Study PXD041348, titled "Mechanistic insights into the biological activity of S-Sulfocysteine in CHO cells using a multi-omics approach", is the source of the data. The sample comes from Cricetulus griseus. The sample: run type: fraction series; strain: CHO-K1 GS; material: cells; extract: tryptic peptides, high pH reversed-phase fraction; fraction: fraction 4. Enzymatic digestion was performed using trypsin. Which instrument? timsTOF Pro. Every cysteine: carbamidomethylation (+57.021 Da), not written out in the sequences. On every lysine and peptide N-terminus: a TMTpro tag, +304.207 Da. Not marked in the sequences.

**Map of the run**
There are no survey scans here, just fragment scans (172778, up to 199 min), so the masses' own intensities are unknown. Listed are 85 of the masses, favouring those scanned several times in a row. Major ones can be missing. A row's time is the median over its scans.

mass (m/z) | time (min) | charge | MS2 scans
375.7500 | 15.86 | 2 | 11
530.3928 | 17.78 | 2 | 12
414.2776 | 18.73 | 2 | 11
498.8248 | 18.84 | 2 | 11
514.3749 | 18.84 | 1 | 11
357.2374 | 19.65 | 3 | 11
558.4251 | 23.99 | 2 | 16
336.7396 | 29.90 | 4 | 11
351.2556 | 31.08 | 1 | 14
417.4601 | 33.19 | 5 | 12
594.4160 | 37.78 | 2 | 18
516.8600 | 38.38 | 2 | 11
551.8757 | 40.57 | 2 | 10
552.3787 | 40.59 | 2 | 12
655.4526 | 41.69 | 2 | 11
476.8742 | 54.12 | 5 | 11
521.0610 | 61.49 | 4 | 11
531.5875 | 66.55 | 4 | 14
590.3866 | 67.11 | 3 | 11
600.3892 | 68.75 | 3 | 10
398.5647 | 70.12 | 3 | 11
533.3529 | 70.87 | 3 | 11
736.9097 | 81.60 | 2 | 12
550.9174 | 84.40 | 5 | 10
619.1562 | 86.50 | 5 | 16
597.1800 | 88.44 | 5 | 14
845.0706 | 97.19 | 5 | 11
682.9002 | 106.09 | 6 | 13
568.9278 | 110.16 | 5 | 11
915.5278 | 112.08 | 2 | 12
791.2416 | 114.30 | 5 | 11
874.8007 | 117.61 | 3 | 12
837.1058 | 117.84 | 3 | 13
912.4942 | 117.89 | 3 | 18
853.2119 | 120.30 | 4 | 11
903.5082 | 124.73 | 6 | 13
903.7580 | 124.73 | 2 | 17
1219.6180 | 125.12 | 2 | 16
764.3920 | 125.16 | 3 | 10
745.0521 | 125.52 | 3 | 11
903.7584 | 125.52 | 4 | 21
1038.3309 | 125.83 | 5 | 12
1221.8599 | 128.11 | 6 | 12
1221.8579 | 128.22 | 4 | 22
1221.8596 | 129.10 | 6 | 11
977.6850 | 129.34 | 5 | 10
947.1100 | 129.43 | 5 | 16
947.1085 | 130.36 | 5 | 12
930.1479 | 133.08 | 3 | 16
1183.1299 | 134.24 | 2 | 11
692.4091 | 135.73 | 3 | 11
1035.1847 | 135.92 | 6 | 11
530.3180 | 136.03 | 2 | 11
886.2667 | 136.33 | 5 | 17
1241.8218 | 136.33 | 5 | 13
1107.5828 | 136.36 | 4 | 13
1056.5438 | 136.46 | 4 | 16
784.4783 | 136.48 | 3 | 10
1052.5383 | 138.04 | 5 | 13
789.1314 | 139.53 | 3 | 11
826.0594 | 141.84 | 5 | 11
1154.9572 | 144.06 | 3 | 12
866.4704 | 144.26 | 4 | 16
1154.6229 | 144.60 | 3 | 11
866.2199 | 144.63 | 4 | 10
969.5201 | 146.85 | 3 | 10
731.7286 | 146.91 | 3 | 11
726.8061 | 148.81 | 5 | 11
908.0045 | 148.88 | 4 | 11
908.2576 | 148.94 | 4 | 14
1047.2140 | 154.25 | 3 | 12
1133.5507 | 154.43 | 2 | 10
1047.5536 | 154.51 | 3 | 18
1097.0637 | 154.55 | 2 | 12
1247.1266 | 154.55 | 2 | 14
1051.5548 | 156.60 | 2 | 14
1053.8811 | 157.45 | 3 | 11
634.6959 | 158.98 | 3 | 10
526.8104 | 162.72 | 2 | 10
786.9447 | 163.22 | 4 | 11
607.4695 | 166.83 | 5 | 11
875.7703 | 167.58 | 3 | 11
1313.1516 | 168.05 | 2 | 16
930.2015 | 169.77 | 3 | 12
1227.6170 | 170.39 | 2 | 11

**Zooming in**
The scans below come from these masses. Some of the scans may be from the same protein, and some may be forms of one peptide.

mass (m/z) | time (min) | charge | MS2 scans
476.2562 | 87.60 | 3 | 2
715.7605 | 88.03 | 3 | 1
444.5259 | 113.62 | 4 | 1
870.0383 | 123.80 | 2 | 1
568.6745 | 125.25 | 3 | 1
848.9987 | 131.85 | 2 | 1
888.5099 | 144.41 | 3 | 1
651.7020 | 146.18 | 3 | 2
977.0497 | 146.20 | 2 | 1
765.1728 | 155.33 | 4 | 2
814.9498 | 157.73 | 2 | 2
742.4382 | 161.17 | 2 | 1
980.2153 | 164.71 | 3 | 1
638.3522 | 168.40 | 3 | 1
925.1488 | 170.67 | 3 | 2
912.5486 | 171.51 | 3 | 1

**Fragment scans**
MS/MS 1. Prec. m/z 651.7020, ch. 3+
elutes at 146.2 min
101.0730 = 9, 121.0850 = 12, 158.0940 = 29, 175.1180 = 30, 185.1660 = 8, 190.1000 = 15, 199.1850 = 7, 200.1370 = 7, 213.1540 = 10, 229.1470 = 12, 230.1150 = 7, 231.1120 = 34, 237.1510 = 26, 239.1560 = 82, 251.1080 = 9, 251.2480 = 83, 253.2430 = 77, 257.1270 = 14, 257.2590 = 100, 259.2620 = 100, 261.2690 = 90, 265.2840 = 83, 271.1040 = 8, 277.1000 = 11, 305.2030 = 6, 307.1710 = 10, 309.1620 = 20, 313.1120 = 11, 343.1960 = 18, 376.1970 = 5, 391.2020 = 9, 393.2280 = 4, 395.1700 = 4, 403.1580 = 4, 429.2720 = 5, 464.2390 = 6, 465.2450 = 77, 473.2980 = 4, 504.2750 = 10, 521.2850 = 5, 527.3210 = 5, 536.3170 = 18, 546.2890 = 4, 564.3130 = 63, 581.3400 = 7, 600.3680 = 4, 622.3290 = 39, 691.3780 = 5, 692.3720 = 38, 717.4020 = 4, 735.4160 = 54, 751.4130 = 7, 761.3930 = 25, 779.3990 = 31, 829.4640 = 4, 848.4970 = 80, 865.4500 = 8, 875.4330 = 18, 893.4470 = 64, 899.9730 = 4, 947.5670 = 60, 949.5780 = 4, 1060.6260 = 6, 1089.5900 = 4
Explained peaks:
175.1180 y1 +R
393.2280 y3 +AF
521.2850 y4 +Q
622.3290 y5 +T
735.4160 y6 +L
848.4970 y7 +L
947.5670 y8 +V
465.2450 b1 +C
564.3130 b2 +V
692.3720 b3 +Q
779.3990 b4 +S
893.4470 b5 +N
158.0940 y1-17
376.1970 y3-17
717.4020 y6-18
761.3930 b4-18
875.4330 b5-18
536.3170 a2
751.4130 a4
865.4500 a5
343.1960 int LTQ
Candidate sequences:
- CVQSNIVLLTQAFR [very high]
From: glutaminase (A0A8C2M5K9)

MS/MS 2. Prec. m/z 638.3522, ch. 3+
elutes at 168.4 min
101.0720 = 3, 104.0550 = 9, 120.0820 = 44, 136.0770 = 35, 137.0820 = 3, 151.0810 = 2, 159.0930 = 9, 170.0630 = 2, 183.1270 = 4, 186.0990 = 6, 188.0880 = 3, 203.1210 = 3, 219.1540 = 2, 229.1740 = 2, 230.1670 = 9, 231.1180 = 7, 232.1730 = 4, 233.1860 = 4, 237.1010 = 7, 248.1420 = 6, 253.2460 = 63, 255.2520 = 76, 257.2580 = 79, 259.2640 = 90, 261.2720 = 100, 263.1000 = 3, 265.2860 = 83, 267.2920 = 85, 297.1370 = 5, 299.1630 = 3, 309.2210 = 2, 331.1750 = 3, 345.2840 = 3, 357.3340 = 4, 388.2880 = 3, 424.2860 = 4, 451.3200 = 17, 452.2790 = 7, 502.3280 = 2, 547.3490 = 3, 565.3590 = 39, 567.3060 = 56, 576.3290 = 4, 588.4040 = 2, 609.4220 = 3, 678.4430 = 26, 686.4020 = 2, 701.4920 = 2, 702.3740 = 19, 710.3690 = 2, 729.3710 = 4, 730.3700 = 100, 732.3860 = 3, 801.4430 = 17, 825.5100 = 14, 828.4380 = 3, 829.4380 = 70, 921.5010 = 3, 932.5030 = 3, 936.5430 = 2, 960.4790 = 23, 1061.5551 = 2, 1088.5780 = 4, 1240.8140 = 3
Explained peaks:
451.3200 y1 +K
565.3590 y2 +N
678.4430 y3 +L
825.5100 y4 +F
452.2790 b1 +F
567.3060 b2 +D
730.3700 b3 +Y
829.4380 b4 +V
960.4790 b5 +M
547.3490 y2-18
936.5430 y5-17
424.2860 a1
702.3740 a3
801.4430 a4
120.0820 imm F
136.0770 imm Y
137.0820 imm Y isotope
Candidate sequences:
- FDYVMQFLNK [very high]
From: glutaminase (A0A8C2M5K9)

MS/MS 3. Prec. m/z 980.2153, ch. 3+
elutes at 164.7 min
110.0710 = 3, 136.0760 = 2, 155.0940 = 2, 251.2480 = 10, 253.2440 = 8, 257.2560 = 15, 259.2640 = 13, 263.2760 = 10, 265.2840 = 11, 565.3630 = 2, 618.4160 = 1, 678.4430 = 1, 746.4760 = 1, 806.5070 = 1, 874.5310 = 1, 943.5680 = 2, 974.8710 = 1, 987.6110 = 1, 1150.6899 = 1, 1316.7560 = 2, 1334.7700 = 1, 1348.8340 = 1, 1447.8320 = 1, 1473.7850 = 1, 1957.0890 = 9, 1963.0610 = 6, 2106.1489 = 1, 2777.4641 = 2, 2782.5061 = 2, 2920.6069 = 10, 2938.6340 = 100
Explained peaks:
565.3630 y2 +NK
678.4430 y3 +L
806.5070 y4 +Q
943.5680 y5 +H
1473.7850 y9
618.4160 b3 +TLV
746.4760 b4 +Q
874.5310 b5 +Q
987.6110 b6 +L
1150.6899 b7 +Y
1334.7700 b9-18
2938.6340 precursor
110.0710 imm H
136.0760 imm Y
Candidate sequences:
- TLVQQLYTTLCIEQHQLNK [high]
From: Calcium uniporter protein (Mcu, A0A9J7EVL2)

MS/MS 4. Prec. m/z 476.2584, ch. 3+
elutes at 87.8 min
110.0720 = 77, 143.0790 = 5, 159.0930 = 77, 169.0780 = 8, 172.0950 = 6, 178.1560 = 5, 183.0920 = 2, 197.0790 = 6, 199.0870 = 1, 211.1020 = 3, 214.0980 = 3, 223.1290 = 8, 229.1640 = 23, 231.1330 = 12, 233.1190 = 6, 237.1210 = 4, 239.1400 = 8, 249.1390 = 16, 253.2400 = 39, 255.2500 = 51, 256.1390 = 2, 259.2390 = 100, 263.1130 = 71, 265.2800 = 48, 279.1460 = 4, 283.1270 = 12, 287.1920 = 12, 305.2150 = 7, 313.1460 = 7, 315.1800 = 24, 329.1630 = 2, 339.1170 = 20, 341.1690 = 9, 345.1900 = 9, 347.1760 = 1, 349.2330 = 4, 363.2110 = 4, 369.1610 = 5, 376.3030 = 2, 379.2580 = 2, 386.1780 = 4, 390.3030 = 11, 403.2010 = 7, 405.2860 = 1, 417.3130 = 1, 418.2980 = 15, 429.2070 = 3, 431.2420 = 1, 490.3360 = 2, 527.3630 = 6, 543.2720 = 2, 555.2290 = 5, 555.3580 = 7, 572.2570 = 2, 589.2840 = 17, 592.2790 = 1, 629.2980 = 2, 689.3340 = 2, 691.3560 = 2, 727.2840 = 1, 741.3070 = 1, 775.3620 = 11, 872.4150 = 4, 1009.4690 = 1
Explained peaks:
403.2010 y5
589.2840 y6 +W
775.3620 y7 +W
872.4150 y8 +P
1009.4690 y9 +H
418.2980 b1 +L
555.3580 b2 +H
386.1780 y5-17
572.2570 y6-17
390.3030 a1
527.3630 a2
110.0720 imm H
159.0930 imm W
305.2150 whole tag
Candidate sequences:
- LHPWWGGGGR [very high]
From: glutaminase (A0A8C2M5K9)

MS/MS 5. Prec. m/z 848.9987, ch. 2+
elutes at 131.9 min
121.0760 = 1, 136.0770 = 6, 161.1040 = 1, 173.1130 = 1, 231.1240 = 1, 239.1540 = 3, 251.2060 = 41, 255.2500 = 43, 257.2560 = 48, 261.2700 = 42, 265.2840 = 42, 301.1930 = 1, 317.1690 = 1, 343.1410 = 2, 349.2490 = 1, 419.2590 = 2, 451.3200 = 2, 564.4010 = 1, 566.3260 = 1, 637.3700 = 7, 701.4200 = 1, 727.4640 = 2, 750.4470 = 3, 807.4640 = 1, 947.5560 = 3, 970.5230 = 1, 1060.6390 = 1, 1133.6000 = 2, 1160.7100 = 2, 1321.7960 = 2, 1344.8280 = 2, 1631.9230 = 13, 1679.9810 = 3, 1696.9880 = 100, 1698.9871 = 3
Explained peaks:
451.3200 y1 +K
564.4010 y2 +L
727.4640 y3 +Y
947.5560 y5 +GY
1060.6390 y6 +I
419.2590 b1 +N
566.3260 b2 +F
637.3700 b3 +A
750.4470 b4 +I
807.4640 b5 +G
970.5230 b6 +Y
1133.6000 b7 +Y
1696.9880 precursor
136.0770 imm Y
Candidate sequences:
- NFAIGYYLK [high]
From: glutaminase (A0A8C2M5K9)

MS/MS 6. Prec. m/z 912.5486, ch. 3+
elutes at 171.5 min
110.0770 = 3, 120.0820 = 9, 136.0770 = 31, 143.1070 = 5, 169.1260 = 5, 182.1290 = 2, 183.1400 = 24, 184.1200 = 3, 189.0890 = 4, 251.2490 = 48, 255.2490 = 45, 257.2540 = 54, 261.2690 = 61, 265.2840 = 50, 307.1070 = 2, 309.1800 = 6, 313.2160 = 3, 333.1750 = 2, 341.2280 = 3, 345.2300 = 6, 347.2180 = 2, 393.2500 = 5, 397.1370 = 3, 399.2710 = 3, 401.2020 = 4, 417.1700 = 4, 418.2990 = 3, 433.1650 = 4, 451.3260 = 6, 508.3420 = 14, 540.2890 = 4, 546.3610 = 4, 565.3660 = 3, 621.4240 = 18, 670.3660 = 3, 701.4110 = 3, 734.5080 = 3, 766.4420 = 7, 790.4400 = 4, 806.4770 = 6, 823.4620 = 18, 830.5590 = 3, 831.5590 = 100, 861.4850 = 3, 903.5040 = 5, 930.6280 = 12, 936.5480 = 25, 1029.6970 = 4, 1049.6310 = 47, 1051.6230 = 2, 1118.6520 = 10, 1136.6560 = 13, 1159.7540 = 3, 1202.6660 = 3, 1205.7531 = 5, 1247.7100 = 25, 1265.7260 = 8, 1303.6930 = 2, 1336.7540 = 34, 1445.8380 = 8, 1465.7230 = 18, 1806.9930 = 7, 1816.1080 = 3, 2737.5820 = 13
Explained peaks:
451.3260 y1 +K
508.3420 y2 +G
621.4240 y3 +I
734.5080 y4 +I
831.5590 y5 +P
930.6280 y6 +V
1029.6970 y7 +V
418.2990 b1 +L
546.3610 b3 +GA
766.4420 b5 +GY
823.4620 b6 +G
936.5480 b7 +L
1049.6310 b8 +L
1136.6560 b9 +S
1336.7540 b11 +EA
1118.6520 b9-18
1247.7100 b10-18
401.2020 int LSEA
136.0770 imm Y
Candidate sequences:
- LGAGYGLLSEAELQVVPIIGK [very high]
From: Cdc42-interacting protein 4 (I79_008229, G3HCL8)

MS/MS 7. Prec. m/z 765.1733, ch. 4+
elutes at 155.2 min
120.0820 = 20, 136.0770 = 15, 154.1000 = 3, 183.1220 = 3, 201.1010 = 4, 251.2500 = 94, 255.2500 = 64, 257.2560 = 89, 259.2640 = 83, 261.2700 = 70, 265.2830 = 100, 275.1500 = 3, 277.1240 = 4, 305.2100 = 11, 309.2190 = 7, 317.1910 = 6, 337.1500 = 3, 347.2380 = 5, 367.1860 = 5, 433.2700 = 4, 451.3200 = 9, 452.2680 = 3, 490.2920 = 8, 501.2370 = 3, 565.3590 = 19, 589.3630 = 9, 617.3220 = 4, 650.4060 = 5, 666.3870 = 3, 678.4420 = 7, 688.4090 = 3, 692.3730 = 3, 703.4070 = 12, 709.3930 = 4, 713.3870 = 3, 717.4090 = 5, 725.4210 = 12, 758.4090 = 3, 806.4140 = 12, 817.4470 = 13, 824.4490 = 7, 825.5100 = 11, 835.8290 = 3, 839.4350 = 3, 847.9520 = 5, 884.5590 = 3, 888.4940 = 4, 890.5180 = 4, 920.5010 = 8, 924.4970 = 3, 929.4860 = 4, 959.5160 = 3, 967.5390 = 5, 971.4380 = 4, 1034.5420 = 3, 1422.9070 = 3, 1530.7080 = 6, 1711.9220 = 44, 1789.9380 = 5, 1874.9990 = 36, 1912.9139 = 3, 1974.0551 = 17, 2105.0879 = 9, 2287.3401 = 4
Compared with scan 2, the neutral mass is about 1144.63 Da heavier. Shared peaks include that scan's y1, y2, y3 and y4. Shifted by that mass: scan 2's b2 to 1711.9220 (b10 here), b3 to 1874.9990 (b11 here), b4 to 1974.0551 (b12 here), b5 to 2105.0879 (b13 here).
Explained peaks:
451.3200 y1 +K
565.3590 y2 +N
678.4420 y3 +L
825.5100 y4 +F
433.2700 b1 +Q
490.2920 b2 +G
589.3630 b3 +V
703.4070 b4 +N
817.4470 b5 +N
888.4940 b6 +A
725.4210 b8^2+ +EK
1711.9220 b10 +FD
1874.9990 b11 +Y
1974.0551 b12 +V
2105.0879 b13 +M
847.9520 b10-17^2+
929.4860 b11-17^2+
824.4490 int EKFD
120.0820 imm F
136.0770 imm Y
Candidate sequences:
- QGVNNAEKFDYVMQFLNK [very high]
From: glutaminase (A0A8C2M5K9)

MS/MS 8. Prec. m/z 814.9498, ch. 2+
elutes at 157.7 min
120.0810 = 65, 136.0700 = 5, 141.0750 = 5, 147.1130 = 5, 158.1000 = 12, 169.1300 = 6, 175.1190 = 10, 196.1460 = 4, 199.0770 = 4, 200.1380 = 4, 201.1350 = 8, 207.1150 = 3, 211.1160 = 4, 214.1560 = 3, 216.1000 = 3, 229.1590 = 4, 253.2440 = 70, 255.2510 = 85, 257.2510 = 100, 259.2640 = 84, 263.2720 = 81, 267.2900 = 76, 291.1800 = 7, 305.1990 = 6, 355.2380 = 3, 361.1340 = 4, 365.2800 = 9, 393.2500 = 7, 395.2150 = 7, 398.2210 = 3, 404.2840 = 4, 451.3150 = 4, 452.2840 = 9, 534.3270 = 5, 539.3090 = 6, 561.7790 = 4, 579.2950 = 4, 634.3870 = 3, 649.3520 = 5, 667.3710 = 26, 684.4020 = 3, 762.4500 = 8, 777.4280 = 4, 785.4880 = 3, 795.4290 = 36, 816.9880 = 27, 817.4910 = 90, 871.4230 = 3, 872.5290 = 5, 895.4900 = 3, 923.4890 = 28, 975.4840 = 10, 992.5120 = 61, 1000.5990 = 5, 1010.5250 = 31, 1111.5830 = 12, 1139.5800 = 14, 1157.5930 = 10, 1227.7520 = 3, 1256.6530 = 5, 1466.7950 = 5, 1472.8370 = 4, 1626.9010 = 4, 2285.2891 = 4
Explained peaks:
452.2840 b1 +F
539.3090 b2 +S
667.3710 b3 +Q
795.4290 b4 +Q
923.4890 b5 +Q
1010.5250 b6 +S
1157.5930 b7 +F
1256.6530 b8 +V
649.3520 b3-18
777.4280 b4-18
992.5120 b6-18
1139.5800 b7-18
895.4900 a5
120.0810 imm F
Candidate sequences:
- FSQQQSFVQLL [very high]
From: Cdc42-interacting protein 4 (I79_008229, G3HCL8)

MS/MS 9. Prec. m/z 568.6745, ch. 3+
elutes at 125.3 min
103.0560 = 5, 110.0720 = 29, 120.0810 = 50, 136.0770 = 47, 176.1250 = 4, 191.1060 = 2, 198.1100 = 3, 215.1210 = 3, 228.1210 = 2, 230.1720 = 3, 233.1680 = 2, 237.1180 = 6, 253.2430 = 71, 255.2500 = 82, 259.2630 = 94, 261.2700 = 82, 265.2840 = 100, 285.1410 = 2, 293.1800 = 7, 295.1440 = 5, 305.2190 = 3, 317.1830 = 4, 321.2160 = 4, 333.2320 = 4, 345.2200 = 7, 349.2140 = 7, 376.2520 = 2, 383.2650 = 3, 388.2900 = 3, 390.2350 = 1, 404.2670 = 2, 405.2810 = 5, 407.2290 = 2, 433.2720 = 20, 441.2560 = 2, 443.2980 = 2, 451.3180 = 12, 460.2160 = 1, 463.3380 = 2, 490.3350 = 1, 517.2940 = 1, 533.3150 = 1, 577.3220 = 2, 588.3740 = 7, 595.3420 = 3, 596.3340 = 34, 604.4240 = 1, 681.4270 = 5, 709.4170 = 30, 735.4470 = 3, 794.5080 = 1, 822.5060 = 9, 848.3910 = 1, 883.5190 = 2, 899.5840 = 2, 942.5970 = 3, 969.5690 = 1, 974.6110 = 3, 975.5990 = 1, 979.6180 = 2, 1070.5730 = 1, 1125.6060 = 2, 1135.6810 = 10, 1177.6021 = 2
Explained peaks:
451.3180 y1 +K
588.3740 y2 +H
735.4470 y3 +F
433.2720 b1 +Q
596.3340 b2 +Y
709.4170 b3 +L
822.5060 b4 +L
969.5690 b5 +F
405.2810 a1
681.4270 a3
794.5080 a4
390.2350 int YLL
110.0720 imm H
120.0810 imm F
136.0770 imm Y
Candidate sequences:
- QYLLFFHK [very high]
From: Calcium uniporter protein (Mcu, A0A9J7EVL2)

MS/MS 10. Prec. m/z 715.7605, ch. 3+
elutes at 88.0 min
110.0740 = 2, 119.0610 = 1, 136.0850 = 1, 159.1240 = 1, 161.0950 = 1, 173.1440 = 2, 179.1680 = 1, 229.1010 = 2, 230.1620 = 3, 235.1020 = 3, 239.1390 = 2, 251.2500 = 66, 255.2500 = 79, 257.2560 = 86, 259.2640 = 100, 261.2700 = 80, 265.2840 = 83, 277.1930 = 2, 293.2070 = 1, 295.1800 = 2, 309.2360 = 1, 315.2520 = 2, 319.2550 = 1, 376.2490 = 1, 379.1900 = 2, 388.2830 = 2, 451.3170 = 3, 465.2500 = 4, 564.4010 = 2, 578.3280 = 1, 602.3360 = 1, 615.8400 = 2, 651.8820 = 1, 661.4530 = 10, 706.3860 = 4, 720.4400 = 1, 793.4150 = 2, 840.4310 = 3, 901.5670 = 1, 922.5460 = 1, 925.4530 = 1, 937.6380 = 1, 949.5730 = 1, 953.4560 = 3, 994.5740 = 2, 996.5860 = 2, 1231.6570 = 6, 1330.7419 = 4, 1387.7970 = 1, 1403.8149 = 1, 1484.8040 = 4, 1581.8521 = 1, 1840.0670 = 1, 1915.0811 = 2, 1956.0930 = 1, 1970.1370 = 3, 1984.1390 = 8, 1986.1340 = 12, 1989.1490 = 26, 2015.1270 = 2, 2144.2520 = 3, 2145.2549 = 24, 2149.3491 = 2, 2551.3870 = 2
Explained peaks:
451.3170 y1 +K
564.4010 y2 +L
661.4530 y3 +P
720.4400 y7^2+
465.2500 b1 +C
578.3280 b2 +L
706.3860 b3 +Q
793.4150 b4 +S
953.4560 b5 +C
1484.8040 b7 +VK
1581.8521 b8 +P
925.4530 a5
2145.2549 precursor
Candidate sequences:
- CLQSCVKPLK [high]
From: glutaminase (A0A8C2M5K9)

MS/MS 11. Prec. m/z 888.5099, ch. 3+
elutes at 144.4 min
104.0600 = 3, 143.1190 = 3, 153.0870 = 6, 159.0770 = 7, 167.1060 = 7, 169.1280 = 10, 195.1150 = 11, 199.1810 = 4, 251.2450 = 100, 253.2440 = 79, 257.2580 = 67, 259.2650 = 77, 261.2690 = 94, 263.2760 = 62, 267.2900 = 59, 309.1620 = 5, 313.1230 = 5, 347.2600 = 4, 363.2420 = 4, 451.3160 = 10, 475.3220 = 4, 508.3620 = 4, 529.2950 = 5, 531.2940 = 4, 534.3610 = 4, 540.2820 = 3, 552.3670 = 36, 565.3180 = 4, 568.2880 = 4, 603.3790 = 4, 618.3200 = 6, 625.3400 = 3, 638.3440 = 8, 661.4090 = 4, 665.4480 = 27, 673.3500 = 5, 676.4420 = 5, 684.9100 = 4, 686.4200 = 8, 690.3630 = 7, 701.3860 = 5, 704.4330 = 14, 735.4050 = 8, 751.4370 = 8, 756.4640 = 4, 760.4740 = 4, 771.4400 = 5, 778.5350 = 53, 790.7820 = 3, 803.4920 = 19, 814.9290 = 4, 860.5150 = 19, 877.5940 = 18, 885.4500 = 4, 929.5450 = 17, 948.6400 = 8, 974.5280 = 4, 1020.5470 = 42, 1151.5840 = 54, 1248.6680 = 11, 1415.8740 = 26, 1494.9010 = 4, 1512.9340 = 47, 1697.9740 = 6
Explained peaks:
451.3160 y1 +K
552.3670 y2 +T
665.4480 y3 +L
778.5350 y4 +I
877.5940 y5 +V
948.6400 y6 +A
1415.8740 y11
1512.9340 y12 +P
475.3220 b2 +GL
603.3790 b3 +Q
704.4330 b4 +T
803.4920 b5 +V
860.5150 b6 +G
1020.5470 b7 +C
1151.5840 b8 +M
534.3610 y2-18
1494.9010 y12-18
686.4200 b4-18
Candidate sequences:
- GLQTVGCMPPPVSSAVILTK [very high]
From: Sodium/bile acid cotransporter (Slc10a7, G3H9H6)

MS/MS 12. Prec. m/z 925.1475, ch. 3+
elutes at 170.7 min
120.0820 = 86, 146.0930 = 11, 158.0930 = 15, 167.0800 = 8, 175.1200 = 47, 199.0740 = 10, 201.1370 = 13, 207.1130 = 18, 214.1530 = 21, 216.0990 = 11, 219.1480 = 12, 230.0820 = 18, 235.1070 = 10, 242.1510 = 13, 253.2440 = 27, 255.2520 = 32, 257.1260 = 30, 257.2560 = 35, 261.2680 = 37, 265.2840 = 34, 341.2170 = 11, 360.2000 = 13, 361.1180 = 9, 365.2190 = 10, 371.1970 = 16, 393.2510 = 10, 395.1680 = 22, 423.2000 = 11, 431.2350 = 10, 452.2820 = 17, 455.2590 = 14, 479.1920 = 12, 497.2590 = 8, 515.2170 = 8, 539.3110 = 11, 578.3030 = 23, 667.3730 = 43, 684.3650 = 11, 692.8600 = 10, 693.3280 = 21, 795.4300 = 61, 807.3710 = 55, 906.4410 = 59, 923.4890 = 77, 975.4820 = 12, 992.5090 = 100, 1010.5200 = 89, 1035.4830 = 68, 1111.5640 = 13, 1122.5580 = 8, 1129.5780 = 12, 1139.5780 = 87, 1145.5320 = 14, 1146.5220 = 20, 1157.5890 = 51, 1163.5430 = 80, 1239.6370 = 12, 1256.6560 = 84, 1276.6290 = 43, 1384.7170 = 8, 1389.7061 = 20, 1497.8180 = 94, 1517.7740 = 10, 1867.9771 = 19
Relative to scan 8, the neutral mass is about 1144.54 Da heavier. The peaks in common include that scan's b1, b2, b3, b4, b5, b6, b7 and b8.
Explained peaks:
175.1200 y1 +R
360.2000 y3 +GQ
431.2350 y4 +A
578.3030 y5 +F
693.3280 y6 +D
807.3710 y7 +N
906.4410 y8 +V
1035.4830 y9 +E
1163.5430 y10 +Q
1276.6290 y11 +L
1389.7061 y12 +L
1517.7740 y13 +Q
452.2820 b1 +F
539.3110 b2 +S
667.3730 b3 +Q
795.4300 b4 +Q
923.4890 b5 +Q
1010.5200 b6 +S
1157.5890 b7 +F
1256.6560 b8 +V
1384.7170 b9 +Q
1867.9771 b13
158.0930 y1-17
1145.5320 y10-18
1146.5220 y10-17
992.5090 b6-18
1139.5780 b7-18
1239.6370 b8-17
207.1130 int SF-28
214.1530 int QL-28
216.0990 int SQ
235.1070 int SF
242.1510 int QL
257.1260 int QQ
341.2170 int VQL
120.0820 imm F
Candidate sequences:
- FSQQQSFVQLLQEVNDFAGQR [very high]
From: Cdc42-interacting protein 4 (I79_008229, G3HCL8)

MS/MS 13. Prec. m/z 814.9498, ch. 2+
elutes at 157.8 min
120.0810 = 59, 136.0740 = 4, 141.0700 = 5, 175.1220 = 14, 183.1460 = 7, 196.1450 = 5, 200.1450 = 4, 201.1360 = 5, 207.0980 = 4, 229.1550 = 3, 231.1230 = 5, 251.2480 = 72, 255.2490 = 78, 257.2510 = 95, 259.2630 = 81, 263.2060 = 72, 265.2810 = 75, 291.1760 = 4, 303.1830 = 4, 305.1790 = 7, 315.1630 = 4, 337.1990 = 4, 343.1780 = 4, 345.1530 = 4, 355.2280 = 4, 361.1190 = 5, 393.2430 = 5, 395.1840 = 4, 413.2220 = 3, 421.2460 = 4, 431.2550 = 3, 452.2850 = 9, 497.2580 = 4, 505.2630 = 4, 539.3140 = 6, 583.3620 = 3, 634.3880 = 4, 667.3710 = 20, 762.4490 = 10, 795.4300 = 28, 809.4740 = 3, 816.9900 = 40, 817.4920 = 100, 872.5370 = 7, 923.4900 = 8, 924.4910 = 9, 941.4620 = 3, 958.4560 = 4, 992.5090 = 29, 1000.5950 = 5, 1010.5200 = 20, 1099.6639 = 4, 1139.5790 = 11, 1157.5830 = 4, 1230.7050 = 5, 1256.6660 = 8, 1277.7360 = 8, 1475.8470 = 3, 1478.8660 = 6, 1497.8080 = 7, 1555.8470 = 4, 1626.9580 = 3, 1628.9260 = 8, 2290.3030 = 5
Same precursor as scan 8 and at about the same time. Shared peaks include scan 8's b1, b2, b3, b4, b5, b6, b7 and b8.
Explained peaks:
452.2850 b1 +F
539.3140 b2 +S
667.3710 b3 +Q
795.4300 b4 +Q
923.4900 b5 +Q
1010.5200 b6 +S
1157.5830 b7 +F
1256.6660 b8 +V
1497.8080 b10 +QL
992.5090 b6-18
1139.5790 b7-18
120.0810 imm F
924.4910 b5 isotope
Candidate sequences:
- FSQQQSFVQLL [very high]
From: Cdc42-interacting protein 4 (I79_008229, G3HCL8)

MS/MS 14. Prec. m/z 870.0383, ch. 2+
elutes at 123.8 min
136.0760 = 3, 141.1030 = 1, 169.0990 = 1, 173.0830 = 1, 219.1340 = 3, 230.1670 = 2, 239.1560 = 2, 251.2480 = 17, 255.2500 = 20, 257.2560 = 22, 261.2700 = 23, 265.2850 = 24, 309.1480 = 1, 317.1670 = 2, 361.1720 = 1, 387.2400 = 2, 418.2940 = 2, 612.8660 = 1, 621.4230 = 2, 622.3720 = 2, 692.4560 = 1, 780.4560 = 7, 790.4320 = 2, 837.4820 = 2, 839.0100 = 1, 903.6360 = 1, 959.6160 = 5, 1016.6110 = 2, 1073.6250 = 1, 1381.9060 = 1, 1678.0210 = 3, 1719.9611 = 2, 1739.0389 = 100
Explained peaks:
621.4230 y3 +GIK
692.4560 y4 +A
959.6160 y7 +PAV
418.2940 b1 +I
780.4560 b4 +SFQ
Candidate sequences:
- ISFQPAVAGIK [high]
From: Integral membrane protein 2 (Itm2c, A0A8C2LGW9)

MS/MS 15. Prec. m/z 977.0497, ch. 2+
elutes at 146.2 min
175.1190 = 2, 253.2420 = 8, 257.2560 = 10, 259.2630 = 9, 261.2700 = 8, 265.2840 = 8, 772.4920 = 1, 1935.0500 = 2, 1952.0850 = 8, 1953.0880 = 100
Explained peaks:
175.1190 y1 +R
1953.0880 precursor
Candidate sequences:
- CVQSNIVLLTQAFR [low]
From: glutaminase (A0A8C2M5K9), if the peptide is right

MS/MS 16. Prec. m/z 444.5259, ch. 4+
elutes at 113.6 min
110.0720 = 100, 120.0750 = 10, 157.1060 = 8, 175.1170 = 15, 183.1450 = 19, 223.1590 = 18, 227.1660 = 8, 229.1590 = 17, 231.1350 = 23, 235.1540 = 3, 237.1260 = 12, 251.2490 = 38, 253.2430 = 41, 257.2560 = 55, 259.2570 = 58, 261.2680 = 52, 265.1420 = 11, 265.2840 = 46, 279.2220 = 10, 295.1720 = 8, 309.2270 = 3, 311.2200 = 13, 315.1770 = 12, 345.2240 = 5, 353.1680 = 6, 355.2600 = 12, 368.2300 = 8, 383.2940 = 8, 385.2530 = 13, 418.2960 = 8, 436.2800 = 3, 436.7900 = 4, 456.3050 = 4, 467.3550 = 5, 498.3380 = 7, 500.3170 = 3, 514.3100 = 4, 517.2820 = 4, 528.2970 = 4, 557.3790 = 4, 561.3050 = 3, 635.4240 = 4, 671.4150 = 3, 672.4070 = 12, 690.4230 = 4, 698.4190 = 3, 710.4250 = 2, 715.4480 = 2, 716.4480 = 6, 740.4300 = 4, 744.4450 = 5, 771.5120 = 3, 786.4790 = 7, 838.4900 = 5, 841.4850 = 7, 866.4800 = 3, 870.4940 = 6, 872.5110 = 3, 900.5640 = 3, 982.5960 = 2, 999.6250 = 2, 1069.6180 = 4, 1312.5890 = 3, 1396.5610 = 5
Explained peaks:
175.1170 y1 +R
385.2530 y3 +PL
498.3380 y4 +L
418.2960 b1 +L
786.4790 b4 +RDP
514.3100 b6^2+ +LQ
744.4450 b10^2+
157.1060 y1-18
368.2300 y3-17
557.3790 b2-17
671.4150 b3-18
672.4070 b3-17
110.0720 imm H
Candidate sequences:
- LRDPLQIHLPLR [high]
From: Calcium uniporter protein (Mcu, A0A9J7EVL2)

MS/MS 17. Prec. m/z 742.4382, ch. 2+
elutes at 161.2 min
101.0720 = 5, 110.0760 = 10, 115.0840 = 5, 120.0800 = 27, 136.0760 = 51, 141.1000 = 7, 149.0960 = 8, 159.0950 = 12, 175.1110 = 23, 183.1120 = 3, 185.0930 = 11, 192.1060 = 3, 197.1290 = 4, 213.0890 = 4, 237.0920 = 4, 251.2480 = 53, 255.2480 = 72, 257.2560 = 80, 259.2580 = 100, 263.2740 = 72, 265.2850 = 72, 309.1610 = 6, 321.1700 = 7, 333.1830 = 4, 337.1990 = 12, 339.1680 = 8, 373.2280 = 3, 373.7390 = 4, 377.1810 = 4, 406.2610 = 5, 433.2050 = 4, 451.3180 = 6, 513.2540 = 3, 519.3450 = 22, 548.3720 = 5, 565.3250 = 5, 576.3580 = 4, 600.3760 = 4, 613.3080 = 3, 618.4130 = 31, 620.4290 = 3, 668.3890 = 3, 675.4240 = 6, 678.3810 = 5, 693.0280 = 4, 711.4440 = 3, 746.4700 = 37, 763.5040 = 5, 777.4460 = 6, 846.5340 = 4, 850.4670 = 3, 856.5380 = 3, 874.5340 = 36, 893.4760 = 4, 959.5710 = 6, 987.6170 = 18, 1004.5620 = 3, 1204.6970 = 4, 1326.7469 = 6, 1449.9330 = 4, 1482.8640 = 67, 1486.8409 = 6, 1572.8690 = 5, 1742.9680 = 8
Against scan 3, this peptide measures about 1454.76 Da lighter. Recurring here: that scan's b3, b4, b5 and b6.
Explained peaks:
406.2610 b1 +T
519.3450 b2 +L
618.4130 b3 +V
746.4700 b4 +Q
874.5340 b5 +Q
987.6170 b6 +L
846.5340 a5
101.0720 imm Q
136.0760 imm Y
Candidate sequences:
- TLVQQLYTTL [very high]
From: Calcium uniporter protein (Mcu, A0A9J7EVL2)

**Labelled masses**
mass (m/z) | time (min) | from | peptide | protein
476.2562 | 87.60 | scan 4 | LHPWWGGGGR | glutaminase (A0A8C2M5K9)
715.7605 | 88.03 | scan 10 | CLQSCVKPLK | glutaminase (A0A8C2M5K9)
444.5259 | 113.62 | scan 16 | LRDPLQIHLPLR | Mcu
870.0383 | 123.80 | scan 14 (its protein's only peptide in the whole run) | ISFQPAVAGIK | Itm2c (rests on one peptide)
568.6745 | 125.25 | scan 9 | QYLLFFHK | Mcu
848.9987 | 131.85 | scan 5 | NFAIGYYLK | glutaminase (A0A8C2M5K9)
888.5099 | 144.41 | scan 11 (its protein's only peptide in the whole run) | GLQTVGCMPPPVSSAVILTK | Slc10a7 (rests on one peptide)
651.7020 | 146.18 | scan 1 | CVQSNIVLLTQAFR | glutaminase (A0A8C2M5K9)
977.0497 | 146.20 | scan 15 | CVQSNIVLLTQAFR (uncertain) | glutaminase (A0A8C2M5K9), if the peptide is right
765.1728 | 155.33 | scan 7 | QGVNNAEKFDYVMQFLNK | glutaminase (A0A8C2M5K9)
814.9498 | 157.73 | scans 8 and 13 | FSQQQSFVQLL | Cdc42-interacting protein 4 (G3HCL8)
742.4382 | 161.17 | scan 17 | TLVQQLYTTL | Mcu
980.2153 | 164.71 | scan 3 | TLVQQLYTTLCIEQHQLNK | Mcu
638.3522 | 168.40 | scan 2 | FDYVMQFLNK | glutaminase (A0A8C2M5K9)
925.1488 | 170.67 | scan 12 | FSQQQSFVQLLQEVNDFAGQR | Cdc42-interacting protein 4 (G3HCL8)
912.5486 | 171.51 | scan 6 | LGAGYGLLSEAELQVVPIIGK | Cdc42-interacting protein 4 (G3HCL8)

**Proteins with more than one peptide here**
- Scans 1, 2, 4, 5, 7 and 10: 6 peptides of glutaminase (A0A8C2M5K9). These scans cover residues 54-63, 205-218, 285-294, 349-366 and 390-398 of its 671 residues. Scan 15 may belong here too.
- Scans 3, 9, 16 and 17: 4 peptides of Calcium uniporter protein (Mcu, A0A9J7EVL2). These scans cover residues 185-203, 302-309 and 338-349 of its 355 residues.
- Scans 6, 8, 12 and 13: 3 peptides of Cdc42-interacting protein 4 (I79_008229, G3HCL8). These scans cover residues 67-87 and 227-247 of its 610 residues.